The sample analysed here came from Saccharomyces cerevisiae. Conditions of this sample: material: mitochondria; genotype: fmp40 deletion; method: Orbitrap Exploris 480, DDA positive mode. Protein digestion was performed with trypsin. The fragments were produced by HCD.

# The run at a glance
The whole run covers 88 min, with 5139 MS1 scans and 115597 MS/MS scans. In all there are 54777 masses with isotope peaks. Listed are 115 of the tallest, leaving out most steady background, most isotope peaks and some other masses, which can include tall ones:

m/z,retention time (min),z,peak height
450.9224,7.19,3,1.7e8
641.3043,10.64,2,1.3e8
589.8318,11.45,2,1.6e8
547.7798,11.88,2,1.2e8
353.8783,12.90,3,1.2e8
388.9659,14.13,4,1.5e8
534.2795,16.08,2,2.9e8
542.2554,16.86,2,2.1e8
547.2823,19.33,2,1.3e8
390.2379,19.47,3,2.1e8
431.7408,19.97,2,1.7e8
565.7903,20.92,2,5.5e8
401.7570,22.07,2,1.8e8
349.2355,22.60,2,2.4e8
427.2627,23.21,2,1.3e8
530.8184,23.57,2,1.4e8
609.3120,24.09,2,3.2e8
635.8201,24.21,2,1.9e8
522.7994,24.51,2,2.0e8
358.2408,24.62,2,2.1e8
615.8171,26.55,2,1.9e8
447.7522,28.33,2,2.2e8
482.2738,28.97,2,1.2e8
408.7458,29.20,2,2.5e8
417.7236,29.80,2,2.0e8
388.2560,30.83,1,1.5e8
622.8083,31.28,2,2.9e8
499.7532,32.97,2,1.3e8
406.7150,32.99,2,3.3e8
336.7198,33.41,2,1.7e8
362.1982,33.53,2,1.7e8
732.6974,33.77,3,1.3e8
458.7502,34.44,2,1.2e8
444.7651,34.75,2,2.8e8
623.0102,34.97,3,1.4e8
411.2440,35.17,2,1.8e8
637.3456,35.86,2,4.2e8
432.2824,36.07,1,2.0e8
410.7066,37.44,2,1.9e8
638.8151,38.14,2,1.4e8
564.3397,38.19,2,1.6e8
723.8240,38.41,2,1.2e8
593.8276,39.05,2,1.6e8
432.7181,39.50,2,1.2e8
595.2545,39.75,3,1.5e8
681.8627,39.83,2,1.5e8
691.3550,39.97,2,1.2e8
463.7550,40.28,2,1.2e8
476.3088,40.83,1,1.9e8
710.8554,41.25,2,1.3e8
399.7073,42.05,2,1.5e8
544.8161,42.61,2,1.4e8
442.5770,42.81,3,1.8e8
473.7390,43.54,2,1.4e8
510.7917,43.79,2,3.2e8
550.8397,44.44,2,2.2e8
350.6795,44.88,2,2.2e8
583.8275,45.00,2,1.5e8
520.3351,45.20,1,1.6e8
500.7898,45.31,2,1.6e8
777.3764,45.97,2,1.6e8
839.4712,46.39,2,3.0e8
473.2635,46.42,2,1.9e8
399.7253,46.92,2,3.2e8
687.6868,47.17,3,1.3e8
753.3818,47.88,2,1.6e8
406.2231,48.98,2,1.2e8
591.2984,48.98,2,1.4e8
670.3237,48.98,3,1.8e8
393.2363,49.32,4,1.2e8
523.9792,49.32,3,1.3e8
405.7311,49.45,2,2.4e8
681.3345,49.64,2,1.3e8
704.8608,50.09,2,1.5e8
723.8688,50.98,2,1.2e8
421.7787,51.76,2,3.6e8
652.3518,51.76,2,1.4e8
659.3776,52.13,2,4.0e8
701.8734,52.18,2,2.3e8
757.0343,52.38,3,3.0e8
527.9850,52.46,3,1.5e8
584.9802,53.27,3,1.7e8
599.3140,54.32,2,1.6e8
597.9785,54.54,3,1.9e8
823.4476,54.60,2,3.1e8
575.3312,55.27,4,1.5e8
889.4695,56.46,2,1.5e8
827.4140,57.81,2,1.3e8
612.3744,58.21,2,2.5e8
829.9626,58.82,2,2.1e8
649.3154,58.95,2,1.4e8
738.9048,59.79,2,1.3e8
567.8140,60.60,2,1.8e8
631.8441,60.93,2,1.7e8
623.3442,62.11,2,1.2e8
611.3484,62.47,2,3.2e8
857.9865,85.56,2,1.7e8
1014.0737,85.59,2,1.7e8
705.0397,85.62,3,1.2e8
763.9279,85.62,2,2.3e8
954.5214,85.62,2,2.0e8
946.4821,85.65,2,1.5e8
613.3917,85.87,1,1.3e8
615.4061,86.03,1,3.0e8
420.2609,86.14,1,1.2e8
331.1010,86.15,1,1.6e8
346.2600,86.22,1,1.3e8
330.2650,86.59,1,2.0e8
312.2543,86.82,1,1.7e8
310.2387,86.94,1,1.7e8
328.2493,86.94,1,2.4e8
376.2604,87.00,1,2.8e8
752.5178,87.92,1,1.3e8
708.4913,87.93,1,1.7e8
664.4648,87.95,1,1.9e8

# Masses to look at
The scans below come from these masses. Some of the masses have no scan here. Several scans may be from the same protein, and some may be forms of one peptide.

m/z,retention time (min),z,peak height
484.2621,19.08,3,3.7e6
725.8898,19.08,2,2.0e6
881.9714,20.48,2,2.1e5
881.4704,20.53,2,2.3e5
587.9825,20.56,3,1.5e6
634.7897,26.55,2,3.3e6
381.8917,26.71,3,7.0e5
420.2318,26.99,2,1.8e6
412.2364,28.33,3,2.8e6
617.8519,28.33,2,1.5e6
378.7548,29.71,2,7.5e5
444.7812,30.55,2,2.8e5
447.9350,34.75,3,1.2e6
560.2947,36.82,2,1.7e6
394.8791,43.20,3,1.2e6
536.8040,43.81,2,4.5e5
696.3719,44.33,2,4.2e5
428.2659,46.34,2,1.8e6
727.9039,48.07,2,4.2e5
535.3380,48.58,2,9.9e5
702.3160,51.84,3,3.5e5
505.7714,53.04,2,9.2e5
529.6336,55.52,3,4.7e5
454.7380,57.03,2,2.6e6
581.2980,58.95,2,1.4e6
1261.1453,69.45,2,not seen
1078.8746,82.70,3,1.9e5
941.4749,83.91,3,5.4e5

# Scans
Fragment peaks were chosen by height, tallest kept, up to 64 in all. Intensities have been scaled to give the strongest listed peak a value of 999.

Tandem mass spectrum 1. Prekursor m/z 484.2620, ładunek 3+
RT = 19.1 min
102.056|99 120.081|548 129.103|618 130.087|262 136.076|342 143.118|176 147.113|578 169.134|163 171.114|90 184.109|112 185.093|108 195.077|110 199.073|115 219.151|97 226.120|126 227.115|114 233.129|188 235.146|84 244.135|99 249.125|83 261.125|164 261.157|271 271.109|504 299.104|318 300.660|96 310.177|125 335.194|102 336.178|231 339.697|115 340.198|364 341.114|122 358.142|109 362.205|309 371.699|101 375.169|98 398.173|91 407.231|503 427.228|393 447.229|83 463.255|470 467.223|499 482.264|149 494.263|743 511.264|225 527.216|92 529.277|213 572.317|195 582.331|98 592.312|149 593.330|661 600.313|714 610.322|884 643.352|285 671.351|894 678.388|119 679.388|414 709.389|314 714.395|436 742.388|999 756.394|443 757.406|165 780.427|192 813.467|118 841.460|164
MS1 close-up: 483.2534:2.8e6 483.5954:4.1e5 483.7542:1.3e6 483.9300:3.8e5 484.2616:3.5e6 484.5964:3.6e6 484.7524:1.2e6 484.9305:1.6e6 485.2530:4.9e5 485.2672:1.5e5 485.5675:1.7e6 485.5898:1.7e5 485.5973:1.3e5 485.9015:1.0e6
Proposed peptide: SRPSTAAAVFTTNK (prob. 99%)
Source protein: Arginine biosynthesis bifunctional protein ArgJ, mitochondrial (ARG7, Q04728)
Annotated peaks:
102.056|99 [?] 120.081|548 [imm. F] 129.103|618 [y1-H2O] 130.087|262 [y1-NH3] 136.076|342 [?] 143.118|176 [int AV-CO] 147.113|578 [y1] 169.134|163 [?] 171.114|90 [int AV] 184.109|112 [?] 185.093|108 [int PS] 195.077|110 [?] 199.073|115 [?] 219.151|97 [?] 226.120|126 [?] 227.115|114 [b2-NH3] 233.129|188 [?] 235.146|84 [?] 244.135|99 [y2-NH3] 249.125|83 [int FT] 261.125|164 [?] 261.157|271 [y2] 271.109|504 [?] 299.104|318 [?] 300.660|96 [b6++] 310.177|125 [?] 335.194|102 [?] 336.178|231 [b7++] 339.697|115 [?] 340.198|364 [?] 341.114|122 [?] 358.142|109 [?] 362.205|309 [y3] 371.699|101 [b8++] 375.169|98 [?] 398.173|91 [?] 407.231|503 [?] 427.228|393 [?] 447.229|83 [?] 463.255|470 [y4] 467.223|499 [?] 482.264|149 [?] 494.263|743 [?] 511.264|225 [b5-H2O] 527.216|92 [?] 529.277|213 [b5] 572.317|195 [a6] 582.331|98 [?] 592.312|149 [y5-H2O] 593.330|661 [?] 600.313|714 [b6] 610.322|884 [y5] 643.352|285 [a7] 671.351|894 [b7] 678.388|119 [?] 679.388|414 [?] 709.389|314 [y6] 714.395|436 [a8] 742.388|999 [b8] 756.394|443 [?] 757.406|165 [?] 780.427|192 [y7] 813.467|118 [a9] 841.460|164 [b9]

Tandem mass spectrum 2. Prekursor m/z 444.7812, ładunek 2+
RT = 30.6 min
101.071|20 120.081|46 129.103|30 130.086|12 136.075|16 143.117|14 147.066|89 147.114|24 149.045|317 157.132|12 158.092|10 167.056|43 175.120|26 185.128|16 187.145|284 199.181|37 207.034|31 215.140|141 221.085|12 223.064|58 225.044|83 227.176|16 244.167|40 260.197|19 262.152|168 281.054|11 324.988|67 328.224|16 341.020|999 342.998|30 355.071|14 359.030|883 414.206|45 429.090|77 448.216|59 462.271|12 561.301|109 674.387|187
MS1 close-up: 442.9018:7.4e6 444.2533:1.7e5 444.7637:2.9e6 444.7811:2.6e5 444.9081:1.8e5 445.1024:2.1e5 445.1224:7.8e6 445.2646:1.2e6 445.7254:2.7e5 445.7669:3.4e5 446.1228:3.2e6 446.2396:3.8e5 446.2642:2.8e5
Proposed peptide: LTIVVTSR (prob. 98%)
Source protein: 3-keto-steroid reductase ERG27 (ERG27, Q12452)
Annotated peaks:
101.071|20 [?] 120.081|46 [?] 129.103|30 [?] 130.086|12 [?] 136.075|16 [?] 143.117|14 [?] 147.066|89 [?] 147.114|24 [?] 149.045|317 [?] 157.132|12 [?] 158.092|10 [y1-NH3] 167.056|43 [?] 175.120|26 [y1] 185.128|16 [?] 187.145|284 [a2] 199.181|37 [?] 207.034|31 [?] 215.140|141 [b2] 221.085|12 [?] 223.064|58 [?] 225.044|83 [?] 227.176|16 [?] 244.167|40 [?] 260.197|19 [?] 262.152|168 [y2] 281.054|11 [?] 324.988|67 [?] 328.224|16 [b3] 341.020|999 [?] 342.998|30 [?] 355.071|14 [?] 359.030|883 [?] 414.206|45 [?] 429.090|77 [?] 448.216|59 [?] 462.271|12 [y4] 561.301|109 [?] 674.387|187 [?]

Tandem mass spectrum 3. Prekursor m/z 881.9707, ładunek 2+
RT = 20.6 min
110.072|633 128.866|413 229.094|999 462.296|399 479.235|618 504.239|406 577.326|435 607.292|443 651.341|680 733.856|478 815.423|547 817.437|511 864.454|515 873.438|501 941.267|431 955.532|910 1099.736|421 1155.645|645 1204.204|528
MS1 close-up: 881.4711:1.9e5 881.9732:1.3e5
Proposed peptide: NNLHQSIHIQDTTIK at M+1 (prob. 90%)
Source protein: Mitochondrial translation optimization protein 1 (MTO1, P53070)
Annotated peaks:
110.072|633 [imm. H] 128.866|413 [?] 229.094|999 [b2] 462.296|399 [y4] 479.235|618 [b4] 504.239|406 [?] 577.326|435 [y5] 607.292|443 [b5] 651.341|680 [?] 733.856|478 [?] 815.423|547 [?] 817.437|511 [?] 864.454|515 [?] 873.438|501 [?] 941.267|431 [?] 955.532|910 [y8] 1099.736|421 [?] 1155.645|645 [y10] 1204.204|528 [?]

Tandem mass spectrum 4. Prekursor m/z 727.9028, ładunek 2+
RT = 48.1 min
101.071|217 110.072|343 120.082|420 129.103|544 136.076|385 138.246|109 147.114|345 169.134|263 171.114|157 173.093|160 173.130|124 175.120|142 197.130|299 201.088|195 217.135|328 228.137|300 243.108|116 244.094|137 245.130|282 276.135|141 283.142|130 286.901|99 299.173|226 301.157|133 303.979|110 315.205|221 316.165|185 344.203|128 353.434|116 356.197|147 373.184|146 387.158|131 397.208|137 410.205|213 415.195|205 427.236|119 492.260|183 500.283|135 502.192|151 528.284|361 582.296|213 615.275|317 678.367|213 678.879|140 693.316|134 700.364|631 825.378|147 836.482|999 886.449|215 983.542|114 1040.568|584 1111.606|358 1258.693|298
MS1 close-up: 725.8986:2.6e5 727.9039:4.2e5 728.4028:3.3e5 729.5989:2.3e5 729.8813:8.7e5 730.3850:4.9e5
Proposed peptide: VPFAGFPVHQLSR (prob. 99%)
Source protein: DNA mismatch repair protein MSH1, mitochondrial (MSH1, P25846)
Annotated peaks:
101.071|217 [imm. Q] 110.072|343 [imm. H] 120.082|420 [imm. F] 129.103|544 [?] 136.076|385 [?] 138.246|109 [?] 147.114|345 [?] 169.134|263 [a2] 171.114|157 [?] 173.093|160 [?] 173.130|124 [?] 175.120|142 [y1] 197.130|299 [b2] 201.088|195 [?] 217.135|328 [?] 228.137|300 [?] 243.108|116 [?] 244.094|137 [?] 245.130|282 [?] 276.135|141 [int FAG] 283.142|130 [?] 286.901|99 [?] 299.173|226 [?] 301.157|133 [?] 303.979|110 [?] 315.205|221 [?] 316.165|185 [int PFA] 344.203|128 [b3] 353.434|116 [?] 356.197|147 [?] 373.184|146 [?] 387.158|131 [?] 397.208|137 [?] 410.205|213 [?] 415.195|205 [?] 427.236|119 [?] 492.260|183 [?] 500.283|135 [?] 502.192|151 [?] 528.284|361 [?] 582.296|213 [?] 615.275|317 [?] 678.367|213 [y12++] 678.879|140 [?] 693.316|134 [?] 700.364|631 [?] 825.378|147 [?] 836.482|999 [y7] 886.449|215 [?] 983.542|114 [y8] 1040.568|584 [y9] 1111.606|358 [y10] 1258.693|298 [?]

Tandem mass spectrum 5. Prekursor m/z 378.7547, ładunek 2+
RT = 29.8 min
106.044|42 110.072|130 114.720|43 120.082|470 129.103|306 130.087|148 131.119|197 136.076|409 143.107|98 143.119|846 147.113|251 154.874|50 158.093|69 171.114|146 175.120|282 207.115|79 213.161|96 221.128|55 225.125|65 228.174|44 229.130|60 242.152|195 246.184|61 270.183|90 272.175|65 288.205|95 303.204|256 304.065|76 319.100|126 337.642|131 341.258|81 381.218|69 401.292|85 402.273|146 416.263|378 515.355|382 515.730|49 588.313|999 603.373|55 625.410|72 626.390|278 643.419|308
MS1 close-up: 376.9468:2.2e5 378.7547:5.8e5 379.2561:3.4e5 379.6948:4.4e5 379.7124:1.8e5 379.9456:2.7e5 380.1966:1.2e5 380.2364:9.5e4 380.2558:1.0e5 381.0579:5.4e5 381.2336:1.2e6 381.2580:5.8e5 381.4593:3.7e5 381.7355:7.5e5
Proposed peptide: IQLVGVK (prob. 99%)
Source protein: 3-keto-steroid reductase ERG27 (ERG27, Q12452)
Annotated peaks:
106.044|42 [?] 110.072|130 [?] 114.720|43 [?] 120.082|470 [?] 129.103|306 [y1-H2O] 130.087|148 [y1-NH3] 131.119|197 [?] 136.076|409 [?] 143.107|98 [?] 143.119|846 [?] 147.113|251 [y1] 154.874|50 [?] 158.093|69 [?] 171.114|146 [?] 175.120|282 [?] 207.115|79 [?] 213.161|96 [?] 221.128|55 [?] 225.125|65 [b2-NH3] 228.174|44 [y2-H2O] 229.130|60 [?] 242.152|195 [b2] 246.184|61 [y2] 270.183|90 [int LVG] 272.175|65 [?] 288.205|95 [?] 303.204|256 [y3] 304.065|76 [?] 319.100|126 [?] 337.642|131 [?] 341.258|81 [?] 381.218|69 [?] 401.292|85 [?] 402.273|146 [y4] 416.263|378 [?] 515.355|382 [y5] 515.730|49 [?] 588.313|999 [?] 603.373|55 [?] 625.410|72 [?] 626.390|278 [y6-NH3] 643.419|308 [y6]

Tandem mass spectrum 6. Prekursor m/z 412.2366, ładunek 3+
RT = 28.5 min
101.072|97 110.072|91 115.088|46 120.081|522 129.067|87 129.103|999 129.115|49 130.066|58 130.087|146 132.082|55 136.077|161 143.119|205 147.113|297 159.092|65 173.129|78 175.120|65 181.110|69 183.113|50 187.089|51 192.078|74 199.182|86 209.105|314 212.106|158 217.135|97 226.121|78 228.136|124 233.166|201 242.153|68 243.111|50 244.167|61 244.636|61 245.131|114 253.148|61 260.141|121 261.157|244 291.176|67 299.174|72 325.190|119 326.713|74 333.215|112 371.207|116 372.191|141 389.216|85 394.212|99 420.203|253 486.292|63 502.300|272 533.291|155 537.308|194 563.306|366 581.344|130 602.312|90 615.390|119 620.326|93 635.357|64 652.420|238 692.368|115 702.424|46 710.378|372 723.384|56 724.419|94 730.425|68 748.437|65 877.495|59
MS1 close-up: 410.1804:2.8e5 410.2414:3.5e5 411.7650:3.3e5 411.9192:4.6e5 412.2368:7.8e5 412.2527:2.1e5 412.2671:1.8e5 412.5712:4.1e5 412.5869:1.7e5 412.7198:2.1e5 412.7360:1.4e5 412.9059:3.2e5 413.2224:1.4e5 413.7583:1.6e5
Proposed peptide: AHPNLSLLQNK (prob. 99%)
Source protein: Mitochondrial translation optimization protein 1 (MTO1, P53070)
Annotated peaks:
101.072|97 [imm. Q] 110.072|91 [imm. H] 115.088|46 [?] 120.081|522 [?] 129.067|87 [?] 129.103|999 [y1-H2O] 129.115|49 [?] 130.066|58 [?] 130.087|146 [y1-NH3] 132.082|55 [?] 136.077|161 [?] 143.119|205 [?] 147.113|297 [y1] 159.092|65 [?] 173.129|78 [?] 175.120|65 [?] 181.110|69 [a2] 183.113|50 [?] 187.089|51 [?] 192.078|74 [?] 199.182|86 [?] 209.105|314 [b2] 212.106|158 [?] 217.135|97 [?] 226.121|78 [?] 228.136|124 [?] 233.166|201 [?] 242.153|68 [?] 243.111|50 [?] 244.167|61 [?] 244.636|61 [?] 245.131|114 [?] 253.148|61 [?] 260.141|121 [?] 261.157|244 [y2] 291.176|67 [?] 299.174|72 [?] 325.190|119 [int PNL] 326.713|74 [?] 333.215|112 [?] 371.207|116 [y3-H2O] 372.191|141 [y3-NH3] 389.216|85 [y3] 394.212|99 [?] 420.203|253 [b4] 486.292|63 [?] 502.300|272 [y4] 533.291|155 [b5] 537.308|194 [?] 563.306|366 [?] 581.344|130 [?] 602.312|90 [b6-H2O] 615.390|119 [y5] 620.326|93 [b6] 635.357|64 [?] 652.420|238 [?] 692.368|115 [?] 702.424|46 [y6] 710.378|372 [?] 723.384|56 [?] 724.419|94 [?] 730.425|68 [?] 748.437|65 [?] 877.495|59 [?]

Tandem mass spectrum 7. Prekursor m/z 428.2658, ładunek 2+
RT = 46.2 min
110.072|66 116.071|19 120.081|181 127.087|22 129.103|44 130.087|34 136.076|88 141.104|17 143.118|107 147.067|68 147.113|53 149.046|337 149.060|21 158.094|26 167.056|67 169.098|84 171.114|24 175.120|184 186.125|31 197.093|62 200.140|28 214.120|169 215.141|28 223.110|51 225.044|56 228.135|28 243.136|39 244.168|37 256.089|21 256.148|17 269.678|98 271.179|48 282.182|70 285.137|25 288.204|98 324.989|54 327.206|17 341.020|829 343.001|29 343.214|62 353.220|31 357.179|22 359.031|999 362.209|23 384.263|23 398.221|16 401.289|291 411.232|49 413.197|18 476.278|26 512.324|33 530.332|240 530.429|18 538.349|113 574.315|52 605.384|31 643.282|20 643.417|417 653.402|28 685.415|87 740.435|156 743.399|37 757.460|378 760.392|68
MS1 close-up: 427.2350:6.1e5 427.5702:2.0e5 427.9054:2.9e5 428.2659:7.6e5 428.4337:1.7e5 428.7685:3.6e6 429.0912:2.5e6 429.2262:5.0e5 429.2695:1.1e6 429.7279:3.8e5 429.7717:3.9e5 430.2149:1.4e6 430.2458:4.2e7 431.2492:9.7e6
Proposed peptide: GLFHLLR (prob. 98%)
Source protein: Mitochondrial tRNA-specific 2-thiouridylase 1 (SLM3, Q12093)
Annotated peaks:
110.072|66 [imm. H] 116.071|19 [?] 120.081|181 [imm. F] 127.087|22 [?] 129.103|44 [?] 130.087|34 [?] 136.076|88 [?] 141.104|17 [?] 143.118|107 [a2] 147.067|68 [?] 147.113|53 [?] 149.046|337 [?] 149.060|21 [?] 158.094|26 [y1-NH3] 167.056|67 [?] 169.098|84 [?] 171.114|24 [b2] 175.120|184 [y1] 186.125|31 [?] 197.093|62 [?] 200.140|28 [?] 214.120|169 [?] 215.141|28 [?] 223.110|51 [?] 225.044|56 [?] 228.135|28 [?] 243.136|39 [?] 244.168|37 [?] 256.089|21 [?] 256.148|17 [?] 269.678|98 [y4++] 271.179|48 [y2-NH3] 282.182|70 [?] 285.137|25 [?] 288.204|98 [y2] 324.989|54 [?] 327.206|17 [?] 341.020|829 [?] 343.001|29 [?] 343.214|62 [y5++] 353.220|31 [?] 357.179|22 [?] 359.031|999 [?] 362.209|23 [?] 384.263|23 [y3-NH3] 398.221|16 [int LFH] 401.289|291 [y3] 411.232|49 [?] 413.197|18 [?] 476.278|26 [?] 512.324|33 [?] 530.332|240 [?] 530.429|18 [?] 538.349|113 [y4] 574.315|52 [?] 605.384|31 [?] 643.282|20 [?] 643.417|417 [?] 653.402|28 [?] 685.415|87 [y5] 740.435|156 [?] 743.399|37 [?] 757.460|378 [?] 760.392|68 [?]
Probable second peptide in the scan: VNLEILR (2+, m/z 428.77): b2 214.12, b3 327.21, y4 530.33, y5 643.42, y6 757.46

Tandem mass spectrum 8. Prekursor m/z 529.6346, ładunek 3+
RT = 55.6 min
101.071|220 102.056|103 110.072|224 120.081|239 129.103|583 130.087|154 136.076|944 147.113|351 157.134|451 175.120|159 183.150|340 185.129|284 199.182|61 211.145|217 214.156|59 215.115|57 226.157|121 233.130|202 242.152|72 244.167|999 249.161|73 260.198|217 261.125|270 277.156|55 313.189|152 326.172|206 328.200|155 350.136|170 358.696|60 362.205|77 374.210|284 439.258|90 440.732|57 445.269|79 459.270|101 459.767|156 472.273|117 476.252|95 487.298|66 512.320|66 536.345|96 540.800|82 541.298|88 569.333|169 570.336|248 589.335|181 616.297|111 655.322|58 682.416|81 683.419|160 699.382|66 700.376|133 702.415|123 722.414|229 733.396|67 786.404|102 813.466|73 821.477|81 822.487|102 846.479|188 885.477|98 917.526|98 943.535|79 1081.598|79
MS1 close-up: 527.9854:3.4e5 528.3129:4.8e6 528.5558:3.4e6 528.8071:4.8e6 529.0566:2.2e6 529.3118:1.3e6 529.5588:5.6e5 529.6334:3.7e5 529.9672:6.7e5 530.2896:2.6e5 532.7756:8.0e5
Proposed peptide: KN(+0.98)GSLDLGVILNTNK (prob. 85%); alternatively anything else (prob. 15%)
Source protein: Arginine biosynthesis bifunctional protein ArgJ, mitochondrial (ARG7, Q04728)
Annotated peaks:
101.071|220 [?] 102.056|103 [?] 110.072|224 [?] 120.081|239 [?] 129.103|583 [y1-H2O] 130.087|154 [y1-NH3] 136.076|944 [?] 147.113|351 [y1] 157.134|451 [?] 175.120|159 [?] 183.150|340 [?] 185.129|284 [?] 199.182|61 [?] 211.145|217 [?] 214.156|59 [?] 215.115|57 [?] 226.157|121 [?] 233.130|202 [?] 242.152|72 [?] 244.167|999 [?] 249.161|73 [?] 260.198|217 [?] 261.125|270 [?] 277.156|55 [?] 313.189|152 [?] 326.172|206 [?] 328.200|155 [?] 350.136|170 [?] 358.696|60 [?] 362.205|77 [y3] 374.210|284 [?] 439.258|90 [?] 440.732|57 [?] 445.269|79 [?] 459.270|101 [?] 459.767|156 [?] 472.273|117 [?] 476.252|95 [y4] 487.298|66 [?] 512.320|66 [?] 536.345|96 [?] 540.800|82 [?] 541.298|88 [?] 569.333|169 [?] 570.336|248 [?] 589.335|181 [y5] 616.297|111 [b6] 655.322|58 [?] 682.416|81 [?] 683.419|160 [?] 699.382|66 [?] 700.376|133 [?] 702.415|123 [y6] 722.414|229 [?] 733.396|67 [?] 786.404|102 [b8] 813.466|73 [?] 821.477|81 [?] 822.487|102 [?] 846.479|188 [?] 885.477|98 [b9] 917.526|98 [?] 943.535|79 [?] 1081.598|79 [?]

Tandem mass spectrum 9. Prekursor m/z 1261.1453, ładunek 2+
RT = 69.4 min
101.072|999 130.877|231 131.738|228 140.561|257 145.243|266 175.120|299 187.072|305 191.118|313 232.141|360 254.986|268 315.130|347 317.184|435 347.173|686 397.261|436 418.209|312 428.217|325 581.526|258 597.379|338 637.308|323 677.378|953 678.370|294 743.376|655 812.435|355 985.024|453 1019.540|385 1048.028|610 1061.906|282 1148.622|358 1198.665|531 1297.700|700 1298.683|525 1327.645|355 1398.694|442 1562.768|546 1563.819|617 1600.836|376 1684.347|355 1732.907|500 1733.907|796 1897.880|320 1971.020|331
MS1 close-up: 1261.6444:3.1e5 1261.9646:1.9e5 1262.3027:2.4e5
Proposed peptide: IGEQPTYGISNTLQNEVGFQLGR (prob. 90%)
Source protein: Mitochondrial translation optimization protein 1 (MTO1, P53070)
Annotated peaks:
101.072|999 [imm. Q] 130.877|231 [?] 131.738|228 [?] 140.561|257 [?] 145.243|266 [?] 175.120|299 [y1] 187.072|305 [?] 191.118|313 [?] 232.141|360 [y2] 254.986|268 [?] 315.130|347 [?] 317.184|435 [?] 347.173|686 [?] 397.261|436 [?] 418.209|312 [?] 428.217|325 [b4] 581.526|258 [?] 597.379|338 [?] 637.308|323 [?] 677.378|953 [y6] 678.370|294 [?] 743.376|655 [?] 812.435|355 [?] 985.024|453 [?] 1019.540|385 [y9] 1048.028|610 [?] 1061.906|282 [?] 1148.622|358 [?] 1198.665|531 [?] 1297.700|700 [?] 1298.683|525 [?] 1327.645|355 [?] 1398.694|442 [?] 1562.768|546 [?] 1563.819|617 [?] 1600.836|376 [?] 1684.347|355 [?] 1732.907|500 [y16] 1733.907|796 [y16 iso1] 1897.880|320 [?] 1971.020|331 [?]

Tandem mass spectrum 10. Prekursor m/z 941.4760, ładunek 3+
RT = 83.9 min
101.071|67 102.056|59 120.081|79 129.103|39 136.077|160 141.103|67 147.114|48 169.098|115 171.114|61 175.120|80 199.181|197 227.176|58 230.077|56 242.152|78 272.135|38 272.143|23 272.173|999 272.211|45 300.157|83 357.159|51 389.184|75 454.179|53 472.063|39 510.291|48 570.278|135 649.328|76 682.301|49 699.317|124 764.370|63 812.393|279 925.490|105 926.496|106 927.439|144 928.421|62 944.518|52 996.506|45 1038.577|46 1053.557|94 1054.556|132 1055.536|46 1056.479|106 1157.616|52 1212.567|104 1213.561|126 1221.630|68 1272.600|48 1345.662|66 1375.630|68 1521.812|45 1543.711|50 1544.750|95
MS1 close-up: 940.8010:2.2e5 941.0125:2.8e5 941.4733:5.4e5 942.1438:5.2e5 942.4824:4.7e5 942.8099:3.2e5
Proposed peptide: LIPGMANVEILQPAYGVEYDYVDPR (prob. 99%)
Source protein: Mitochondrial translation optimization protein 1 (MTO1, P53070)
Annotated peaks:
101.071|67 [imm. Q] 102.056|59 [imm. E] 120.081|79 [?] 129.103|39 [?] 136.077|160 [imm. Y] 141.103|67 [int PA-CO] 147.114|48 [?] 169.098|115 [int PA] 171.114|61 [?] 175.120|80 [y1] 199.181|197 [a2] 227.176|58 [b2] 230.077|56 [?] 242.152|78 [int LQ] 272.135|38 [?] 272.143|23 [?] 272.173|999 [y2] 272.211|45 [?] 300.157|83 [?] 357.159|51 [?] 389.184|75 [int PAYG] 454.179|53 [?] 472.063|39 [?] 510.291|48 [?] 570.278|135 [int PGMANV] 649.328|76 [y5] 682.301|49 [?] 699.317|124 [?] 764.370|63 [y6] 812.393|279 [?] 925.490|105 [b9] 926.496|106 [b9 iso1] 927.439|144 [y7] 928.421|62 [?] 944.518|52 [?] 996.506|45 [?] 1038.577|46 [b10] 1053.557|94 [?] 1054.556|132 [?] 1055.536|46 [?] 1056.479|106 [y8] 1157.616|52 [?] 1212.567|104 [y10] 1213.561|126 [y10 iso1] 1221.630|68 [?] 1272.600|48 [?] 1345.662|66 [?] 1375.630|68 [y11] 1521.812|45 [?] 1543.711|50 [y13] 1544.750|95 [?]

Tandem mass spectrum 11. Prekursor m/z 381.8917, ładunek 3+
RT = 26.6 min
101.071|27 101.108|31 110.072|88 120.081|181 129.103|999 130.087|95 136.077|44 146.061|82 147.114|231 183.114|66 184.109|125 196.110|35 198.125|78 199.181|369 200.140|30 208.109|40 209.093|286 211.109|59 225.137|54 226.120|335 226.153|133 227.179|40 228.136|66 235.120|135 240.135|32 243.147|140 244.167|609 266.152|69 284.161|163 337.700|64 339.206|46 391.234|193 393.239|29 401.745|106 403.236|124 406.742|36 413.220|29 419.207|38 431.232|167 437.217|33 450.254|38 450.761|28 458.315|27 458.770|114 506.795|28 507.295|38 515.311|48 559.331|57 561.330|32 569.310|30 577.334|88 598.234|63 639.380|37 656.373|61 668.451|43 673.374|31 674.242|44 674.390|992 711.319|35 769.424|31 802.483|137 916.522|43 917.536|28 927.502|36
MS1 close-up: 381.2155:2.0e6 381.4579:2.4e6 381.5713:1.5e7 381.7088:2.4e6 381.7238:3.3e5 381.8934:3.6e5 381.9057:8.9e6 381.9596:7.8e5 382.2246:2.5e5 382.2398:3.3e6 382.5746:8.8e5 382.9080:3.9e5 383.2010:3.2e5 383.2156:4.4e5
Proposed peptide: none found
Seems to contain ions of: LLNKPSVFPK (3+, m/z 381.57): y1 147.11, y2 244.17, y3 391.23, y5 577.33, y6 674.39, y7 802.48, y8 916.52

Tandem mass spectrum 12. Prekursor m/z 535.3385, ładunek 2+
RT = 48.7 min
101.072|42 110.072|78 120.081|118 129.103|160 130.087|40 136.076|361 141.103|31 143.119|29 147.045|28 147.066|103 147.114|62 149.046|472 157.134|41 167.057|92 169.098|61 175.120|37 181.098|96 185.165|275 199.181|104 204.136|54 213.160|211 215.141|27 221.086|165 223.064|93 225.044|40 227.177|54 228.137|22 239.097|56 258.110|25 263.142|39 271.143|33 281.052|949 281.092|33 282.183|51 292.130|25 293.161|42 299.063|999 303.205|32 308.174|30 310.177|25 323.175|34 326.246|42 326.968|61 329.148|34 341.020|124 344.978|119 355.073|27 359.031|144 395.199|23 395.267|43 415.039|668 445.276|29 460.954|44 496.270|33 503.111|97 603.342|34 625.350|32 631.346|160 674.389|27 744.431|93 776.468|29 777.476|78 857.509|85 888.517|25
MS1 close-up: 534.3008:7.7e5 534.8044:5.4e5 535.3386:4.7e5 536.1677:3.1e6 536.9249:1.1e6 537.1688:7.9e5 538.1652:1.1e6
Proposed peptide: LVLLGEAAVGK (prob. 90%)
Source protein: Vacuolar protein sorting-associated protein 21 (VPS21, P36017)
Annotated peaks:
101.072|42 [?] 110.072|78 [?] 120.081|118 [?] 129.103|160 [y1-H2O] 130.087|40 [y1-NH3] 136.076|361 [?] 141.103|31 [?] 143.119|29 [?] 147.045|28 [?] 147.066|103 [?] 147.114|62 [y1] 149.046|472 [?] 157.134|41 [?] 167.057|92 [?] 169.098|61 [?] 175.120|37 [?] 181.098|96 [?] 185.165|275 [a2] 199.181|104 [?] 204.136|54 [y2] 213.160|211 [b2] 215.141|27 [?] 221.086|165 [?] 223.064|93 [?] 225.044|40 [?] 227.177|54 [?] 228.137|22 [?] 239.097|56 [?] 258.110|25 [?] 263.142|39 [?] 271.143|33 [?] 281.052|949 [?] 281.092|33 [?] 282.183|51 [?] 292.130|25 [?] 293.161|42 [?] 299.063|999 [?] 303.205|32 [y3] 308.174|30 [?] 310.177|25 [?] 323.175|34 [?] 326.246|42 [b3] 326.968|61 [?] 329.148|34 [?] 341.020|124 [?] 344.978|119 [?] 355.073|27 [?] 359.031|144 [?] 395.199|23 [?] 395.267|43 [?] 415.039|668 [?] 445.276|29 [y5] 460.954|44 [?] 496.270|33 [?] 503.111|97 [?] 603.342|34 [?] 625.350|32 [?] 631.346|160 [y7] 674.389|27 [?] 744.431|93 [y8] 776.468|29 [?] 777.476|78 [?] 857.509|85 [y9] 888.517|25 [?]

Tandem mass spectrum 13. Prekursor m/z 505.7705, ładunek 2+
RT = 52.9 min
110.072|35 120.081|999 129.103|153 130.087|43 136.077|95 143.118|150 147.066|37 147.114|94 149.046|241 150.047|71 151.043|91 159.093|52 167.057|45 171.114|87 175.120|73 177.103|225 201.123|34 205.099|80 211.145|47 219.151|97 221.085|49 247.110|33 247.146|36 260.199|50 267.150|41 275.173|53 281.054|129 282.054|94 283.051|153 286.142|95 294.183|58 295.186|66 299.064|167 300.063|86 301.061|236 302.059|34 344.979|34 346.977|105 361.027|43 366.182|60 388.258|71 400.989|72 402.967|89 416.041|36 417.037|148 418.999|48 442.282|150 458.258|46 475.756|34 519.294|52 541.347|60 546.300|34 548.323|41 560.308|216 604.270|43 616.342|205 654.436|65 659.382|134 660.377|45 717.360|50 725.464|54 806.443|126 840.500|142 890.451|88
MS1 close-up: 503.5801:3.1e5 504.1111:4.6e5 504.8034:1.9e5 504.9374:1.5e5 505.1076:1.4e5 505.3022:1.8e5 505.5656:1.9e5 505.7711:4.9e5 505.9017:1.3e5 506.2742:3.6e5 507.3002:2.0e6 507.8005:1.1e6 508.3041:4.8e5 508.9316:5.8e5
Proposed peptide: GFFVGDLGAK (prob. 99%)
Source protein: DNA mismatch repair protein MSH1, mitochondrial (MSH1, P25846)
Annotated peaks:
110.072|35 [?] 120.081|999 [imm. F] 129.103|153 [y1-H2O] 130.087|43 [y1-NH3] 136.077|95 [?] 143.118|150 [?] 147.066|37 [?] 147.114|94 [y1] 149.046|241 [?] 150.047|71 [?] 151.043|91 [?] 159.093|52 [?] 167.057|45 [?] 171.114|87 [?] 175.120|73 [?] 177.103|225 [a2] 201.123|34 [y2-NH3] 205.099|80 [b2] 211.145|47 [?] 219.151|97 [?] 221.085|49 [?] 247.110|33 [?] 247.146|36 [?] 260.199|50 [?] 267.150|41 [?] 275.173|53 [y3] 281.054|129 [?] 282.054|94 [?] 283.051|153 [?] 286.142|95 [int GDL] 294.183|58 [?] 295.186|66 [?] 299.064|167 [?] 300.063|86 [?] 301.061|236 [?] 302.059|34 [?] 344.979|34 [?] 346.977|105 [?] 361.027|43 [?] 366.182|60 [?] 388.258|71 [y4] 400.989|72 [?] 402.967|89 [?] 416.041|36 [?] 417.037|148 [?] 418.999|48 [?] 442.282|150 [?] 458.258|46 [?] 475.756|34 [?] 519.294|52 [?] 541.347|60 [?] 546.300|34 [?] 548.323|41 [?] 560.308|216 [y6] 604.270|43 [?] 616.342|205 [?] 654.436|65 [?] 659.382|134 [y7] 660.377|45 [?] 717.360|50 [?] 725.464|54 [?] 806.443|126 [y8] 840.500|142 [?] 890.451|88 [?]

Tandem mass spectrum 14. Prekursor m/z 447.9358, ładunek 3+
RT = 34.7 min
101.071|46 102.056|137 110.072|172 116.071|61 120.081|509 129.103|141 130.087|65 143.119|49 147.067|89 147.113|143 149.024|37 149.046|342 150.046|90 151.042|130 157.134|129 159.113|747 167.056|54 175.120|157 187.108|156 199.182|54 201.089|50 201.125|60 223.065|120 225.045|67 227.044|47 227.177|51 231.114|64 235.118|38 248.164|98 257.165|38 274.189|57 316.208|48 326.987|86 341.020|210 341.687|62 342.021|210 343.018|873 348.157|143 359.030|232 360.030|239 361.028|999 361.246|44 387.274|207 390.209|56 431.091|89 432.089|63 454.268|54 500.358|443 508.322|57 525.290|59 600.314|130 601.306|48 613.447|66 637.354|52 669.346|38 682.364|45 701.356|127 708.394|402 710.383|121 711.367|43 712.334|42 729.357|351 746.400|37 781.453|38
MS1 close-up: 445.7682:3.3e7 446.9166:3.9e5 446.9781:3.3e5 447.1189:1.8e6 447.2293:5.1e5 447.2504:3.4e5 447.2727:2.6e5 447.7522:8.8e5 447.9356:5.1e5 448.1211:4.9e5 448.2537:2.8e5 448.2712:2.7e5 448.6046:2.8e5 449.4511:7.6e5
Proposed peptide: LRDTNEILIVR (prob. 99%)
Source protein: Mitochondrial tRNA-specific 2-thiouridylase 1 (SLM3, Q12093)
Annotated peaks:
101.071|46 [?] 102.056|137 [imm. E] 110.072|172 [?] 116.071|61 [?] 120.081|509 [?] 129.103|141 [?] 130.087|65 [?] 143.119|49 [?] 147.067|89 [?] 147.113|143 [?] 149.024|37 [?] 149.046|342 [?] 150.046|90 [?] 151.042|130 [?] 157.134|129 [?] 159.113|747 [?] 167.056|54 [?] 175.120|157 [y1] 187.108|156 [?] 199.182|54 [?] 201.089|50 [?] 201.125|60 [?] 223.065|120 [?] 225.045|67 [?] 227.044|47 [?] 227.177|51 [?] 231.114|64 [?] 235.118|38 [?] 248.164|98 [?] 257.165|38 [y2-NH3] 274.189|57 [y2] 316.208|48 [?] 326.987|86 [?] 341.020|210 [?] 341.687|62 [?] 342.021|210 [?] 343.018|873 [?] 348.157|143 [?] 359.030|232 [?] 360.030|239 [?] 361.028|999 [?] 361.246|44 [?] 387.274|207 [y3] 390.209|56 [?] 431.091|89 [?] 432.089|63 [?] 454.268|54 [?] 500.358|443 [y4] 508.322|57 [?] 525.290|59 [?] 600.314|130 [b5] 601.306|48 [?] 613.447|66 [y5] 637.354|52 [?] 669.346|38 [?] 682.364|45 [?] 701.356|127 [?] 708.394|402 [?] 710.383|121 [?] 711.367|43 [?] 712.334|42 [b6-NH3] 729.357|351 [b6] 746.400|37 [?] 781.453|38 [?]

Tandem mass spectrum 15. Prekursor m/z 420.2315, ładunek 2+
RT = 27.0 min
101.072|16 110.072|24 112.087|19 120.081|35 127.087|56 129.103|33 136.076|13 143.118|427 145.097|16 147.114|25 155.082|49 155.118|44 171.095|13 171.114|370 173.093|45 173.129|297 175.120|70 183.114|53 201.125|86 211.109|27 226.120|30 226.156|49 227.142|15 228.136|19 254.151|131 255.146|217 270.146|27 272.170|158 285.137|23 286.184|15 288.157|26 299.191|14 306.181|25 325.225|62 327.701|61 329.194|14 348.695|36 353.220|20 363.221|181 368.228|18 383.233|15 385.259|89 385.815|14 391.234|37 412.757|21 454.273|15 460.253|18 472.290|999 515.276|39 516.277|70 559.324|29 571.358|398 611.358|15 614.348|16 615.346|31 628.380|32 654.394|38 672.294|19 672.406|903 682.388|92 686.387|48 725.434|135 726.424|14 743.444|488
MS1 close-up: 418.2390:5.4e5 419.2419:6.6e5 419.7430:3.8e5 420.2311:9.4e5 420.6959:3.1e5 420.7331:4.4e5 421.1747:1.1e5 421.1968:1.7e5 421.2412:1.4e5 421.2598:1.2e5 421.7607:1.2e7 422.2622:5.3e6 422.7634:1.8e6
Proposed peptide: GPAVWGPR (prob. 90%)
Source protein: Mitochondrial translation optimization protein 1 (MTO1, P53070)
Annotated peaks:
101.072|16 [?] 110.072|24 [?] 112.087|19 [imm. R-NH3] 120.081|35 [?] 127.087|56 [a2] 129.103|33 [?] 136.076|13 [?] 143.118|427 [?] 145.097|16 [?] 147.114|25 [?] 155.082|49 [b2] 155.118|44 [?] 171.095|13 [?] 171.114|370 [?] 173.093|45 [?] 173.129|297 [?] 175.120|70 [y1] 183.114|53 [?] 201.125|86 [?] 211.109|27 [?] 226.120|30 [b3] 226.156|49 [?] 227.142|15 [?] 228.136|19 [?] 254.151|131 [?] 255.146|217 [y2-NH3] 270.146|27 [?] 272.170|158 [y2] 285.137|23 [?] 286.184|15 [?] 288.157|26 [?] 299.191|14 [?] 306.181|25 [?] 325.225|62 [?] 327.701|61 [?] 329.194|14 [y3] 348.695|36 [?] 353.220|20 [?] 363.221|181 [?] 368.228|18 [?] 383.233|15 [?] 385.259|89 [?] 385.815|14 [?] 391.234|37 [?] 412.757|21 [?] 454.273|15 [?] 460.253|18 [?] 472.290|999 [?] 515.276|39 [y4] 516.277|70 [?] 559.324|29 [?] 571.358|398 [?] 611.358|15 [?] 614.348|16 [y5] 615.346|31 [?] 628.380|32 [?] 654.394|38 [?] 672.294|19 [?] 672.406|903 [?] 682.388|92 [?] 686.387|48 [?] 725.434|135 [?] 726.424|14 [?] 743.444|488 [?]

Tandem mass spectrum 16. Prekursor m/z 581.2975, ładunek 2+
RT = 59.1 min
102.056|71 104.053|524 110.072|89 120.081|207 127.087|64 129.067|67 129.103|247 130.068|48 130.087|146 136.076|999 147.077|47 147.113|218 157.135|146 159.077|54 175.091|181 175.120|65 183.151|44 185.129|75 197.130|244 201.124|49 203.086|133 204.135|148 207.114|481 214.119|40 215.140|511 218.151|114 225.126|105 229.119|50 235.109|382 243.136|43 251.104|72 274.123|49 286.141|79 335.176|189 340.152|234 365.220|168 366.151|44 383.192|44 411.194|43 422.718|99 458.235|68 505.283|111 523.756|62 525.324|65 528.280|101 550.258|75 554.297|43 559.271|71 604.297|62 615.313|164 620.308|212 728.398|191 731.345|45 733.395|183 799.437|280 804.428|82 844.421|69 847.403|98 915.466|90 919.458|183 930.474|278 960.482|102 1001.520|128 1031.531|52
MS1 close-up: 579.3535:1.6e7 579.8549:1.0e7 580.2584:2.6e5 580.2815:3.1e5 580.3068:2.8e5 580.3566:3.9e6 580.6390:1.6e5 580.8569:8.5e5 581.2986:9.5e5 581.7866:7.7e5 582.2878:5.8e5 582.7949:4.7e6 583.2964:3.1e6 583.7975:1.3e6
Proposed peptide: EIDALDGLMGK (prob. 99%)
Source protein: Mitochondrial translation optimization protein 1 (MTO1, P53070)
Annotated peaks:
102.056|71 [a1] 104.053|524 [imm. M] 110.072|89 [?] 120.081|207 [?] 127.087|64 [?] 129.067|67 [?] 129.103|247 [y1-H2O] 130.068|48 [?] 130.087|146 [y1-NH3] 136.076|999 [?] 147.077|47 [?] 147.113|218 [y1] 157.135|146 [?] 159.077|54 [?] 175.091|181 [?] 175.120|65 [?] 183.151|44 [?] 185.129|75 [?] 197.130|244 [?] 201.124|49 [?] 203.086|133 [?] 204.135|148 [y2] 207.114|481 [?] 214.119|40 [?] 215.140|511 [a2] 218.151|114 [?] 225.126|105 [b2-H2O] 229.119|50 [?] 235.109|382 [?] 243.136|43 [b2] 251.104|72 [?] 274.123|49 [?] 286.141|79 [int LDG] 335.176|189 [y3] 340.152|234 [b3-H2O] 365.220|168 [?] 366.151|44 [?] 383.192|44 [?] 411.194|43 [?] 422.718|99 [?] 458.235|68 [?] 505.283|111 [y5] 523.756|62 [?] 525.324|65 [?] 528.280|101 [?] 550.258|75 [?] 554.297|43 [?] 559.271|71 [?] 604.297|62 [?] 615.313|164 [?] 620.308|212 [y6] 728.398|191 [?] 731.345|45 [?] 733.395|183 [y7] 799.437|280 [?] 804.428|82 [y8] 844.421|69 [?] 847.403|98 [?] 915.466|90 [?] 919.458|183 [y9] 930.474|278 [?] 960.482|102 [?] 1001.520|128 [?] 1031.531|52 [?]

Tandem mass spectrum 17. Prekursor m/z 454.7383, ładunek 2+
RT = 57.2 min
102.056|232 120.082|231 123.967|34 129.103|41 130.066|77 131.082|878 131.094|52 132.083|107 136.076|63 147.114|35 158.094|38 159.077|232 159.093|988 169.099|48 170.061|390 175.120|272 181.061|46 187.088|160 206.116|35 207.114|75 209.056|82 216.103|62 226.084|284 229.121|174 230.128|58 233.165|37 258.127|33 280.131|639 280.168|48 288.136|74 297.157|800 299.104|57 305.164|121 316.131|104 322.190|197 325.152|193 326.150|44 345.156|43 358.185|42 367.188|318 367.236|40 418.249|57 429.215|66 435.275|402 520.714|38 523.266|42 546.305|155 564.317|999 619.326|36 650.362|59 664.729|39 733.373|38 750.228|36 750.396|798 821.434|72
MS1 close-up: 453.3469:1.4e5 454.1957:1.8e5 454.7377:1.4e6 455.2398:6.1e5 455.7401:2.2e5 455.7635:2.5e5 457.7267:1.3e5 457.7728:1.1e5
Proposed peptide: SAWEIFR (prob. 99%)
Source protein: Mitochondrial translation optimization protein 1 (MTO1, P53070)
Annotated peaks:
102.056|232 [imm. E] 120.082|231 [imm. F] 123.967|34 [?] 129.103|41 [?] 130.066|77 [?] 131.082|878 [a2] 131.094|52 [?] 132.083|107 [?] 136.076|63 [?] 147.114|35 [?] 158.094|38 [y1-NH3] 159.077|232 [b2] 159.093|988 [imm. W] 169.099|48 [?] 170.061|390 [?] 175.120|272 [y1] 181.061|46 [?] 187.088|160 [?] 206.116|35 [?] 207.114|75 [?] 209.056|82 [?] 216.103|62 [?] 226.084|284 [?] 229.121|174 [?] 230.128|58 [int AW-CO] 233.165|37 [?] 258.127|33 [int AW] 280.131|639 [?] 280.168|48 [?] 288.136|74 [int WE-CO] 297.157|800 [?] 299.104|57 [?] 305.164|121 [y2-NH3] 316.131|104 [int WE] 322.190|197 [y2] 325.152|193 [?] 326.150|44 [?] 345.156|43 [b3] 358.185|42 [?] 367.188|318 [y5-NH3++] 367.236|40 [?] 418.249|57 [y3-NH3] 429.215|66 [int WEI] 435.275|402 [y3] 520.714|38 [?] 523.266|42 [?] 546.305|155 [y4-H2O] 564.317|999 [y4] 619.326|36 [?] 650.362|59 [?] 664.729|39 [?] 733.373|38 [y5-NH3] 750.228|36 [?] 750.396|798 [y5] 821.434|72 [y6]

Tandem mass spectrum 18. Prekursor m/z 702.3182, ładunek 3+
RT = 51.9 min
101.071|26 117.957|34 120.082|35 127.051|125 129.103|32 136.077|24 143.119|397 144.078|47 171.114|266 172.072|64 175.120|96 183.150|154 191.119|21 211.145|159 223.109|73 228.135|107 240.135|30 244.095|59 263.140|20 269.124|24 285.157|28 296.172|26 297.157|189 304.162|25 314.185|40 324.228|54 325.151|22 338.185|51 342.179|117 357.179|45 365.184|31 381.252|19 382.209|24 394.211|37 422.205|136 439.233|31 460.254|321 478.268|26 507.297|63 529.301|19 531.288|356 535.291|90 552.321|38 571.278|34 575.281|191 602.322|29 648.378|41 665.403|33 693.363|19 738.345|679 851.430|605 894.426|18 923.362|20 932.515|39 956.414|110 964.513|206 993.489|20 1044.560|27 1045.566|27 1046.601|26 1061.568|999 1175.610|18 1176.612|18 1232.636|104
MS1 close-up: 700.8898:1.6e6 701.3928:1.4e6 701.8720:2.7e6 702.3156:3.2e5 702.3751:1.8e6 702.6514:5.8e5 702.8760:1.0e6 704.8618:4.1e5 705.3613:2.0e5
Proposed peptide: AFQADENM(+15.99)LLPQDYDYR (prob. 90%)
Source protein: Mitochondrial translation optimization protein 1 (MTO1, P53070)
Annotated peaks:
101.071|26 [imm. Q] 117.957|34 [?] 120.082|35 [imm. F] 127.051|125 [?] 129.103|32 [?] 136.077|24 [imm. Y] 143.119|397 [?] 144.078|47 [?] 171.114|266 [?] 172.072|64 [?] 175.120|96 [y1] 183.150|154 [?] 191.119|21 [a2] 211.145|159 [?] 223.109|73 [?] 228.135|107 [?] 240.135|30 [?] 244.095|59 [?] 263.140|20 [?] 269.124|24 [?] 285.157|28 [?] 296.172|26 [?] 297.157|189 [?] 304.162|25 [?] 314.185|40 [?] 324.228|54 [?] 325.151|22 [?] 338.185|51 [y2] 342.179|117 [?] 357.179|45 [?] 365.184|31 [?] 381.252|19 [?] 382.209|24 [?] 394.211|37 [?] 422.205|136 [?] 439.233|31 [?] 460.254|321 [?] 478.268|26 [?] 507.297|63 [?] 529.301|19 [?] 531.288|356 [?] 535.291|90 [?] 552.321|38 [?] 571.278|34 [?] 575.281|191 [?] 602.322|29 [?] 648.378|41 [?] 665.403|33 [?] 693.363|19 [?] 738.345|679 [?] 851.430|605 [?] 894.426|18 [?] 923.362|20 [b8] 932.515|39 [?] 956.414|110 [y7] 964.513|206 [?] 993.489|20 [?] 1044.560|27 [?] 1045.566|27 [?] 1046.601|26 [?] 1061.568|999 [?] 1175.610|18 [?] 1176.612|18 [?] 1232.636|104 [?]
Probable second peptide in the scan: GLGNPLLYDGVER (2+, m/z 701.87): b2 171.11, b3 228.14, y2 304.16, b4 342.18, b5 439.23, y4 460.25, y5 575.28, y6 738.35, y7 851.43, y8 964.51, y9 1061.57, y10 1175.61

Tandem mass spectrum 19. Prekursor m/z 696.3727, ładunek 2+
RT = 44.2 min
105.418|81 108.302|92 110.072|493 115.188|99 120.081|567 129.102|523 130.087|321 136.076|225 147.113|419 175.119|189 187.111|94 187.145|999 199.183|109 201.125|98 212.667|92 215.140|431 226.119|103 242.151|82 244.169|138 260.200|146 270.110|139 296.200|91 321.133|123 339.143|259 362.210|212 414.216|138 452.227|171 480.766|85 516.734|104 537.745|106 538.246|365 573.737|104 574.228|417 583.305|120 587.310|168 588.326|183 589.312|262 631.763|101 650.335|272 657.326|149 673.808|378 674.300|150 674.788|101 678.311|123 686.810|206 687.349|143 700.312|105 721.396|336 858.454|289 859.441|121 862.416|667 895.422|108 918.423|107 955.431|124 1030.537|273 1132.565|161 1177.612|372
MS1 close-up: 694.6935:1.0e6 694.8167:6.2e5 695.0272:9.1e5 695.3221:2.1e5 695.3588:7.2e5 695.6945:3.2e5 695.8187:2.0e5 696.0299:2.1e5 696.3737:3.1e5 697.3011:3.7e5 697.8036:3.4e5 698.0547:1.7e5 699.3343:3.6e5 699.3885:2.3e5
Proposed peptide: TLFATHFGQELK (prob. 99%)
Source protein: DNA mismatch repair protein MSH1, mitochondrial (MSH1, P25846)
Annotated peaks:
105.418|81 [?] 108.302|92 [?] 110.072|493 [imm. H] 115.188|99 [?] 120.081|567 [imm. F] 129.102|523 [y1-H2O] 130.087|321 [y1-NH3] 136.076|225 [?] 147.113|419 [y1] 175.119|189 [?] 187.111|94 [?] 187.145|999 [a2] 199.183|109 [?] 201.125|98 [?] 212.667|92 [?] 215.140|431 [b2] 226.119|103 [?] 242.151|82 [?] 244.169|138 [?] 260.200|146 [y2] 270.110|139 [?] 296.200|91 [?] 321.133|123 [?] 339.143|259 [?] 362.210|212 [b3] 414.216|138 [?] 452.227|171 [?] 480.766|85 [?] 516.734|104 [?] 537.745|106 [?] 538.246|365 [?] 573.737|104 [?] 574.228|417 [?] 583.305|120 [?] 587.310|168 [?] 588.326|183 [?] 589.312|262 [y10++] 631.763|101 [?] 650.335|272 [?] 657.326|149 [?] 673.808|378 [?] 674.300|150 [?] 674.788|101 [?] 678.311|123 [?] 686.810|206 [?] 687.349|143 [?] 700.312|105 [?] 721.396|336 [y6] 858.454|289 [y7] 859.441|121 [?] 862.416|667 [?] 895.422|108 [?] 918.423|107 [?] 955.431|124 [?] 1030.537|273 [y9] 1132.565|161 [b10] 1177.612|372 [y10]

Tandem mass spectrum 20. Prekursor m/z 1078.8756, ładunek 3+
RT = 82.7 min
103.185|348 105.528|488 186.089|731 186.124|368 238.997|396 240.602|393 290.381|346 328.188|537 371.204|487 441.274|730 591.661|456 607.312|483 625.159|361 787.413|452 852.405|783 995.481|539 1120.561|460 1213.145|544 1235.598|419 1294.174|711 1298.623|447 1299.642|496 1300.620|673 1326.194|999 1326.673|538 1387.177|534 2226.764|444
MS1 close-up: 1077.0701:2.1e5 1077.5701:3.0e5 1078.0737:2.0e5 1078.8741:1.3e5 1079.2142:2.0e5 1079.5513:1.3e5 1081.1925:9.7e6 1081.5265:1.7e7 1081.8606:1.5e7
Proposed peptide: not identified

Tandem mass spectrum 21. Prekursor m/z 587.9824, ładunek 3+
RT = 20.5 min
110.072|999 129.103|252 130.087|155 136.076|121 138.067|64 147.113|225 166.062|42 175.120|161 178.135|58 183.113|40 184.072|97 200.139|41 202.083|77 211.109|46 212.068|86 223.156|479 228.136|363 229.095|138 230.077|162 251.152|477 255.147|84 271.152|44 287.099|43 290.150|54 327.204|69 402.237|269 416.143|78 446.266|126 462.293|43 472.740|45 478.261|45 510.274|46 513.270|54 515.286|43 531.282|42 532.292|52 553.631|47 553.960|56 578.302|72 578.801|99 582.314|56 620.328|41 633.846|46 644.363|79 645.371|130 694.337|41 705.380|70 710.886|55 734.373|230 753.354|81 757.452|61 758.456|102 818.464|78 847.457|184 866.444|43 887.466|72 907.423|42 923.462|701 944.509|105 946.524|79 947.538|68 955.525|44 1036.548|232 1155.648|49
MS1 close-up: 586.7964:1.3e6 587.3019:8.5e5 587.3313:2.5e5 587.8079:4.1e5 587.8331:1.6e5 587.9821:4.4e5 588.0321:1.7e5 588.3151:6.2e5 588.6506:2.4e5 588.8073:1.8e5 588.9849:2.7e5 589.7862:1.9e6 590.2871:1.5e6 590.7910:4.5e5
Proposed peptide: NNLHQSIHIQDTTIK (prob. 99%)
Source protein: Mitochondrial translation optimization protein 1 (MTO1, P53070)
Annotated peaks:
110.072|999 [imm. H] 129.103|252 [y1-H2O] 130.087|155 [y1-NH3] 136.076|121 [?] 138.067|64 [?] 147.113|225 [y1] 166.062|42 [?] 175.120|161 [?] 178.135|58 [?] 183.113|40 [?] 184.072|97 [?] 200.139|41 [?] 202.083|77 [?] 211.109|46 [?] 212.068|86 [b2-NH3] 223.156|479 [?] 228.136|363 [?] 229.095|138 [b2] 230.077|162 [?] 251.152|477 [?] 255.147|84 [?] 271.152|44 [?] 287.099|43 [?] 290.150|54 [?] 327.204|69 [?] 402.237|269 [?] 416.143|78 [?] 446.266|126 [?] 462.293|43 [y4] 472.740|45 [b8++] 478.261|45 [y8++] 510.274|46 [?] 513.270|54 [?] 515.286|43 [?] 531.282|42 [?] 532.292|52 [?] 553.631|47 [?] 553.960|56 [?] 578.302|72 [?] 578.801|99 [?] 582.314|56 [?] 620.328|41 [?] 633.846|46 [y11-NH3++] 644.363|79 [?] 645.371|130 [?] 694.337|41 [?] 705.380|70 [y6] 710.886|55 [y12++] 734.373|230 [?] 753.354|81 [?] 757.452|61 [?] 758.456|102 [?] 818.464|78 [y7] 847.457|184 [?] 866.444|43 [?] 887.466|72 [?] 907.423|42 [?] 923.462|701 [?] 944.509|105 [?] 946.524|79 [?] 947.538|68 [?] 955.525|44 [y8] 1036.548|232 [?] 1155.648|49 [y10]
Probable second peptide in the scan: NDGEILEPASK (2+, m/z 586.80): b2 230.08, b3 287.10, y4 402.24, b4 416.14, y5 531.28, y6 644.36, y7 757.45

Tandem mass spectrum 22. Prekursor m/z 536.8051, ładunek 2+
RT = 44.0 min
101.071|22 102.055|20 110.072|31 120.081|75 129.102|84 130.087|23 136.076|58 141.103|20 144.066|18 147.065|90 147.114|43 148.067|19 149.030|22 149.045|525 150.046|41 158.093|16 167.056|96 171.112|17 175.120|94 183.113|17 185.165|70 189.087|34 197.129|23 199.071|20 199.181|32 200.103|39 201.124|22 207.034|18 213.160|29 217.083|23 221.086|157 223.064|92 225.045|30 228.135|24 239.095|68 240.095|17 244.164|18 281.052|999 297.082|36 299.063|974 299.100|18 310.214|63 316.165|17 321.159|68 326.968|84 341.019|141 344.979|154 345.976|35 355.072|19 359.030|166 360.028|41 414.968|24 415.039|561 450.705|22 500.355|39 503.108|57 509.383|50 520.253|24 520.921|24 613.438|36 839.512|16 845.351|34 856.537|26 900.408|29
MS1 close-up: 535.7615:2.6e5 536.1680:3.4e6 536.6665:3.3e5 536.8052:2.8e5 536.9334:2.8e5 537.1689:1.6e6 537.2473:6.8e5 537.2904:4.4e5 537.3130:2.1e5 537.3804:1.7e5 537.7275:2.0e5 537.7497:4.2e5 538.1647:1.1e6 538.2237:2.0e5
Compared with scan 14, the neutral mass is about 269.19 Da lighter. Recurring here: that scan's y1, y4 and y5.
Proposed peptide: DTNEILIVR (prob. 90%)
Source protein: Mitochondrial tRNA-specific 2-thiouridylase 1 (SLM3, Q12093)
Annotated peaks:
101.071|22 [?] 102.055|20 [imm. E] 110.072|31 [?] 120.081|75 [?] 129.102|84 [?] 130.087|23 [?] 136.076|58 [?] 141.103|20 [?] 144.066|18 [?] 147.065|90 [?] 147.114|43 [?] 148.067|19 [?] 149.030|22 [?] 149.045|525 [?] 150.046|41 [?] 158.093|16 [y1-NH3] 167.056|96 [?] 171.112|17 [?] 175.120|94 [y1] 183.113|17 [?] 185.165|70 [?] 189.087|34 [a2] 197.129|23 [?] 199.071|20 [b2-H2O] 199.181|32 [?] 200.103|39 [?] 201.124|22 [?] 207.034|18 [?] 213.160|29 [?] 217.083|23 [b2] 221.086|157 [?] 223.064|92 [?] 225.045|30 [?] 228.135|24 [?] 239.095|68 [?] 240.095|17 [?] 244.164|18 [?] 281.052|999 [?] 297.082|36 [?] 299.063|974 [?] 299.100|18 [?] 310.214|63 [?] 316.165|17 [?] 321.159|68 [?] 326.968|84 [?] 341.019|141 [?] 344.979|154 [?] 345.976|35 [?] 355.072|19 [?] 359.030|166 [?] 360.028|41 [?] 414.968|24 [?] 415.039|561 [?] 450.705|22 [?] 500.355|39 [y4] 503.108|57 [?] 509.383|50 [?] 520.253|24 [?] 520.921|24 [?] 613.438|36 [y5] 839.512|16 [y7-NH3] 845.351|34 [?] 856.537|26 [y7] 900.408|29 [?]

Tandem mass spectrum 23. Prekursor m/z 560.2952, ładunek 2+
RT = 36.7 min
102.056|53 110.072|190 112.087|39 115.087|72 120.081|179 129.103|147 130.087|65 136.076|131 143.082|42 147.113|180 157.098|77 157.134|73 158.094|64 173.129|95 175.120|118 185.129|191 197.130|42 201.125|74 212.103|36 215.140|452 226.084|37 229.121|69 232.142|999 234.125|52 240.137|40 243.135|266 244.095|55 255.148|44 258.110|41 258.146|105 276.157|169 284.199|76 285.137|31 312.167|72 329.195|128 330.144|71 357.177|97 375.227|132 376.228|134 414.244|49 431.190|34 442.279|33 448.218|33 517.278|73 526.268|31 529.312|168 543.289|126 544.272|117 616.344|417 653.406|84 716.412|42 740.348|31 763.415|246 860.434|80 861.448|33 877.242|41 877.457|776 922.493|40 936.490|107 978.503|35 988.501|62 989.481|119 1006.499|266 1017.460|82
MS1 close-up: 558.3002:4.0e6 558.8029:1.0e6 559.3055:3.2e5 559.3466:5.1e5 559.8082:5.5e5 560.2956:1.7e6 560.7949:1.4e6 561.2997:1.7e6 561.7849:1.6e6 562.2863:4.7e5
Proposed peptide: IENFSSLGPR (prob. 99%)
Source protein: Mitochondrial tRNA-specific 2-thiouridylase 1 (SLM3, Q12093)
Annotated peaks:
102.056|53 [imm. E] 110.072|190 [?] 112.087|39 [imm. R-NH3] 115.087|72 [?] 120.081|179 [imm. F] 129.103|147 [?] 130.087|65 [?] 136.076|131 [?] 143.082|42 [?] 147.113|180 [?] 157.098|77 [?] 157.134|73 [?] 158.094|64 [y1-NH3] 173.129|95 [int SL-CO] 175.120|118 [y1] 185.129|191 [?] 197.130|42 [?] 201.125|74 [int SL] 212.103|36 [?] 215.140|452 [a2] 226.084|37 [int EN-H2O] 229.121|69 [?] 232.142|999 [?] 234.125|52 [?] 240.137|40 [int SLG-H2O] 243.135|266 [b2] 244.095|55 [int EN] 255.148|44 [y2-NH3] 258.110|41 [?] 258.146|105 [int SLG] 276.157|169 [?] 284.199|76 [?] 285.137|31 [?] 312.167|72 [y3-NH3] 329.195|128 [y3] 330.144|71 [?] 357.177|97 [b3] 375.227|132 [?] 376.228|134 [?] 414.244|49 [?] 431.190|34 [?] 442.279|33 [y4] 448.218|33 [?] 517.278|73 [?] 526.268|31 [?] 529.312|168 [y5] 543.289|126 [?] 544.272|117 [?] 616.344|417 [y6] 653.406|84 [?] 716.412|42 [?] 740.348|31 [?] 763.415|246 [y7] 860.434|80 [y8-NH3] 861.448|33 [?] 877.242|41 [?] 877.457|776 [y8] 922.493|40 [?] 936.490|107 [?] 978.503|35 [?] 988.501|62 [?] 989.481|119 [y9-NH3] 1006.499|266 [y9] 1017.460|82 [?]

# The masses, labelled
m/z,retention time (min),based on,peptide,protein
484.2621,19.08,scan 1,SRPSTAAAVFTTNK,ARG7
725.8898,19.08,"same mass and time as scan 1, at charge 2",SRPSTAAAVFTTNK,ARG7
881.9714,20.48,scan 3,NNLHQSIHIQDTTIK at M+1,MTO1
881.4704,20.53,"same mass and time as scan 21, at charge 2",NNLHQSIHIQDTTIK,MTO1
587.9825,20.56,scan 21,NNLHQSIHIQDTTIK,MTO1
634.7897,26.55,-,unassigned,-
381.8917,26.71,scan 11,unassigned,-
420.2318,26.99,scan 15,GPAVWGPR,MTO1
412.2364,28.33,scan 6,AHPNLSLLQNK,MTO1
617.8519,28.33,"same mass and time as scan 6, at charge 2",AHPNLSLLQNK,MTO1
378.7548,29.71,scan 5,IQLVGVK,ERG27
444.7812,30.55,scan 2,LTIVVTSR,ERG27
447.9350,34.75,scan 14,LRDTNEILIVR,SLM3
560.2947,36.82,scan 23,IENFSSLGPR,SLM3
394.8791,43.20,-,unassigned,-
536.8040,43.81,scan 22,DTNEILIVR,SLM3
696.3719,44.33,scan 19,TLFATHFGQELK,MSH1
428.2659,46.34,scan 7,GLFHLLR,SLM3
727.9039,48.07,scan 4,VPFAGFPVHQLSR,MSH1
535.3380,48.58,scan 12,LVLLGEAAVGK,VPS21
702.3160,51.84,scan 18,AFQADENM(+15.99)LLPQDYDYR,MTO1
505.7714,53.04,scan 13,GFFVGDLGAK,MSH1
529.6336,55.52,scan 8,KN(+0.98)GSLDLGVILNTNK,ARG7
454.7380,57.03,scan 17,SAWEIFR,MTO1
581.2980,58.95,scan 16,EIDALDGLMGK,MTO1
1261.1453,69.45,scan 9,IGEQPTYGISNTLQNEVGFQLGR,MTO1
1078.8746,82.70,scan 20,unassigned,-
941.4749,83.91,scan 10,LIPGMANVEILQPAYGVEYDYVDPR,MTO1

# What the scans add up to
- Scans 1 and 8: 2 peptides of Arginine biosynthesis bifunctional protein ArgJ, mitochondrial (ARG7, Q04728). These scans cover residues 43-71 of its 441 residues.
- Scans 2 and 5: 2 peptides of 3-keto-steroid reductase ERG27 (ERG27, Q12452). These scans cover residues 33-40 and 135-141 of its 347 residues.
- Scans 3, 6, 9, 10, 15, 16, 17, 18 and 21: 8 peptides of Mitochondrial translation optimization protein 1 (MTO1, P53070). These scans cover residues 92-102, 119-126, 147-157, 213-235, 298-312, 367-391, 547-553 and 603-619 of its 669 residues.
- Scans 4, 13 and 19: 3 peptides of DNA mismatch repair protein MSH1, mitochondrial (MSH1, P25846). These scans cover residues 134-146, 593-602 and 880-891 of its 959 residues.
- Scans 7, 14, 22 and 23: 4 peptides of Mitochondrial tRNA-specific 2-thiouridylase 1 (SLM3, Q12093). These scans cover residues 167-173, 303-313 and 327-336 of its 417 residues.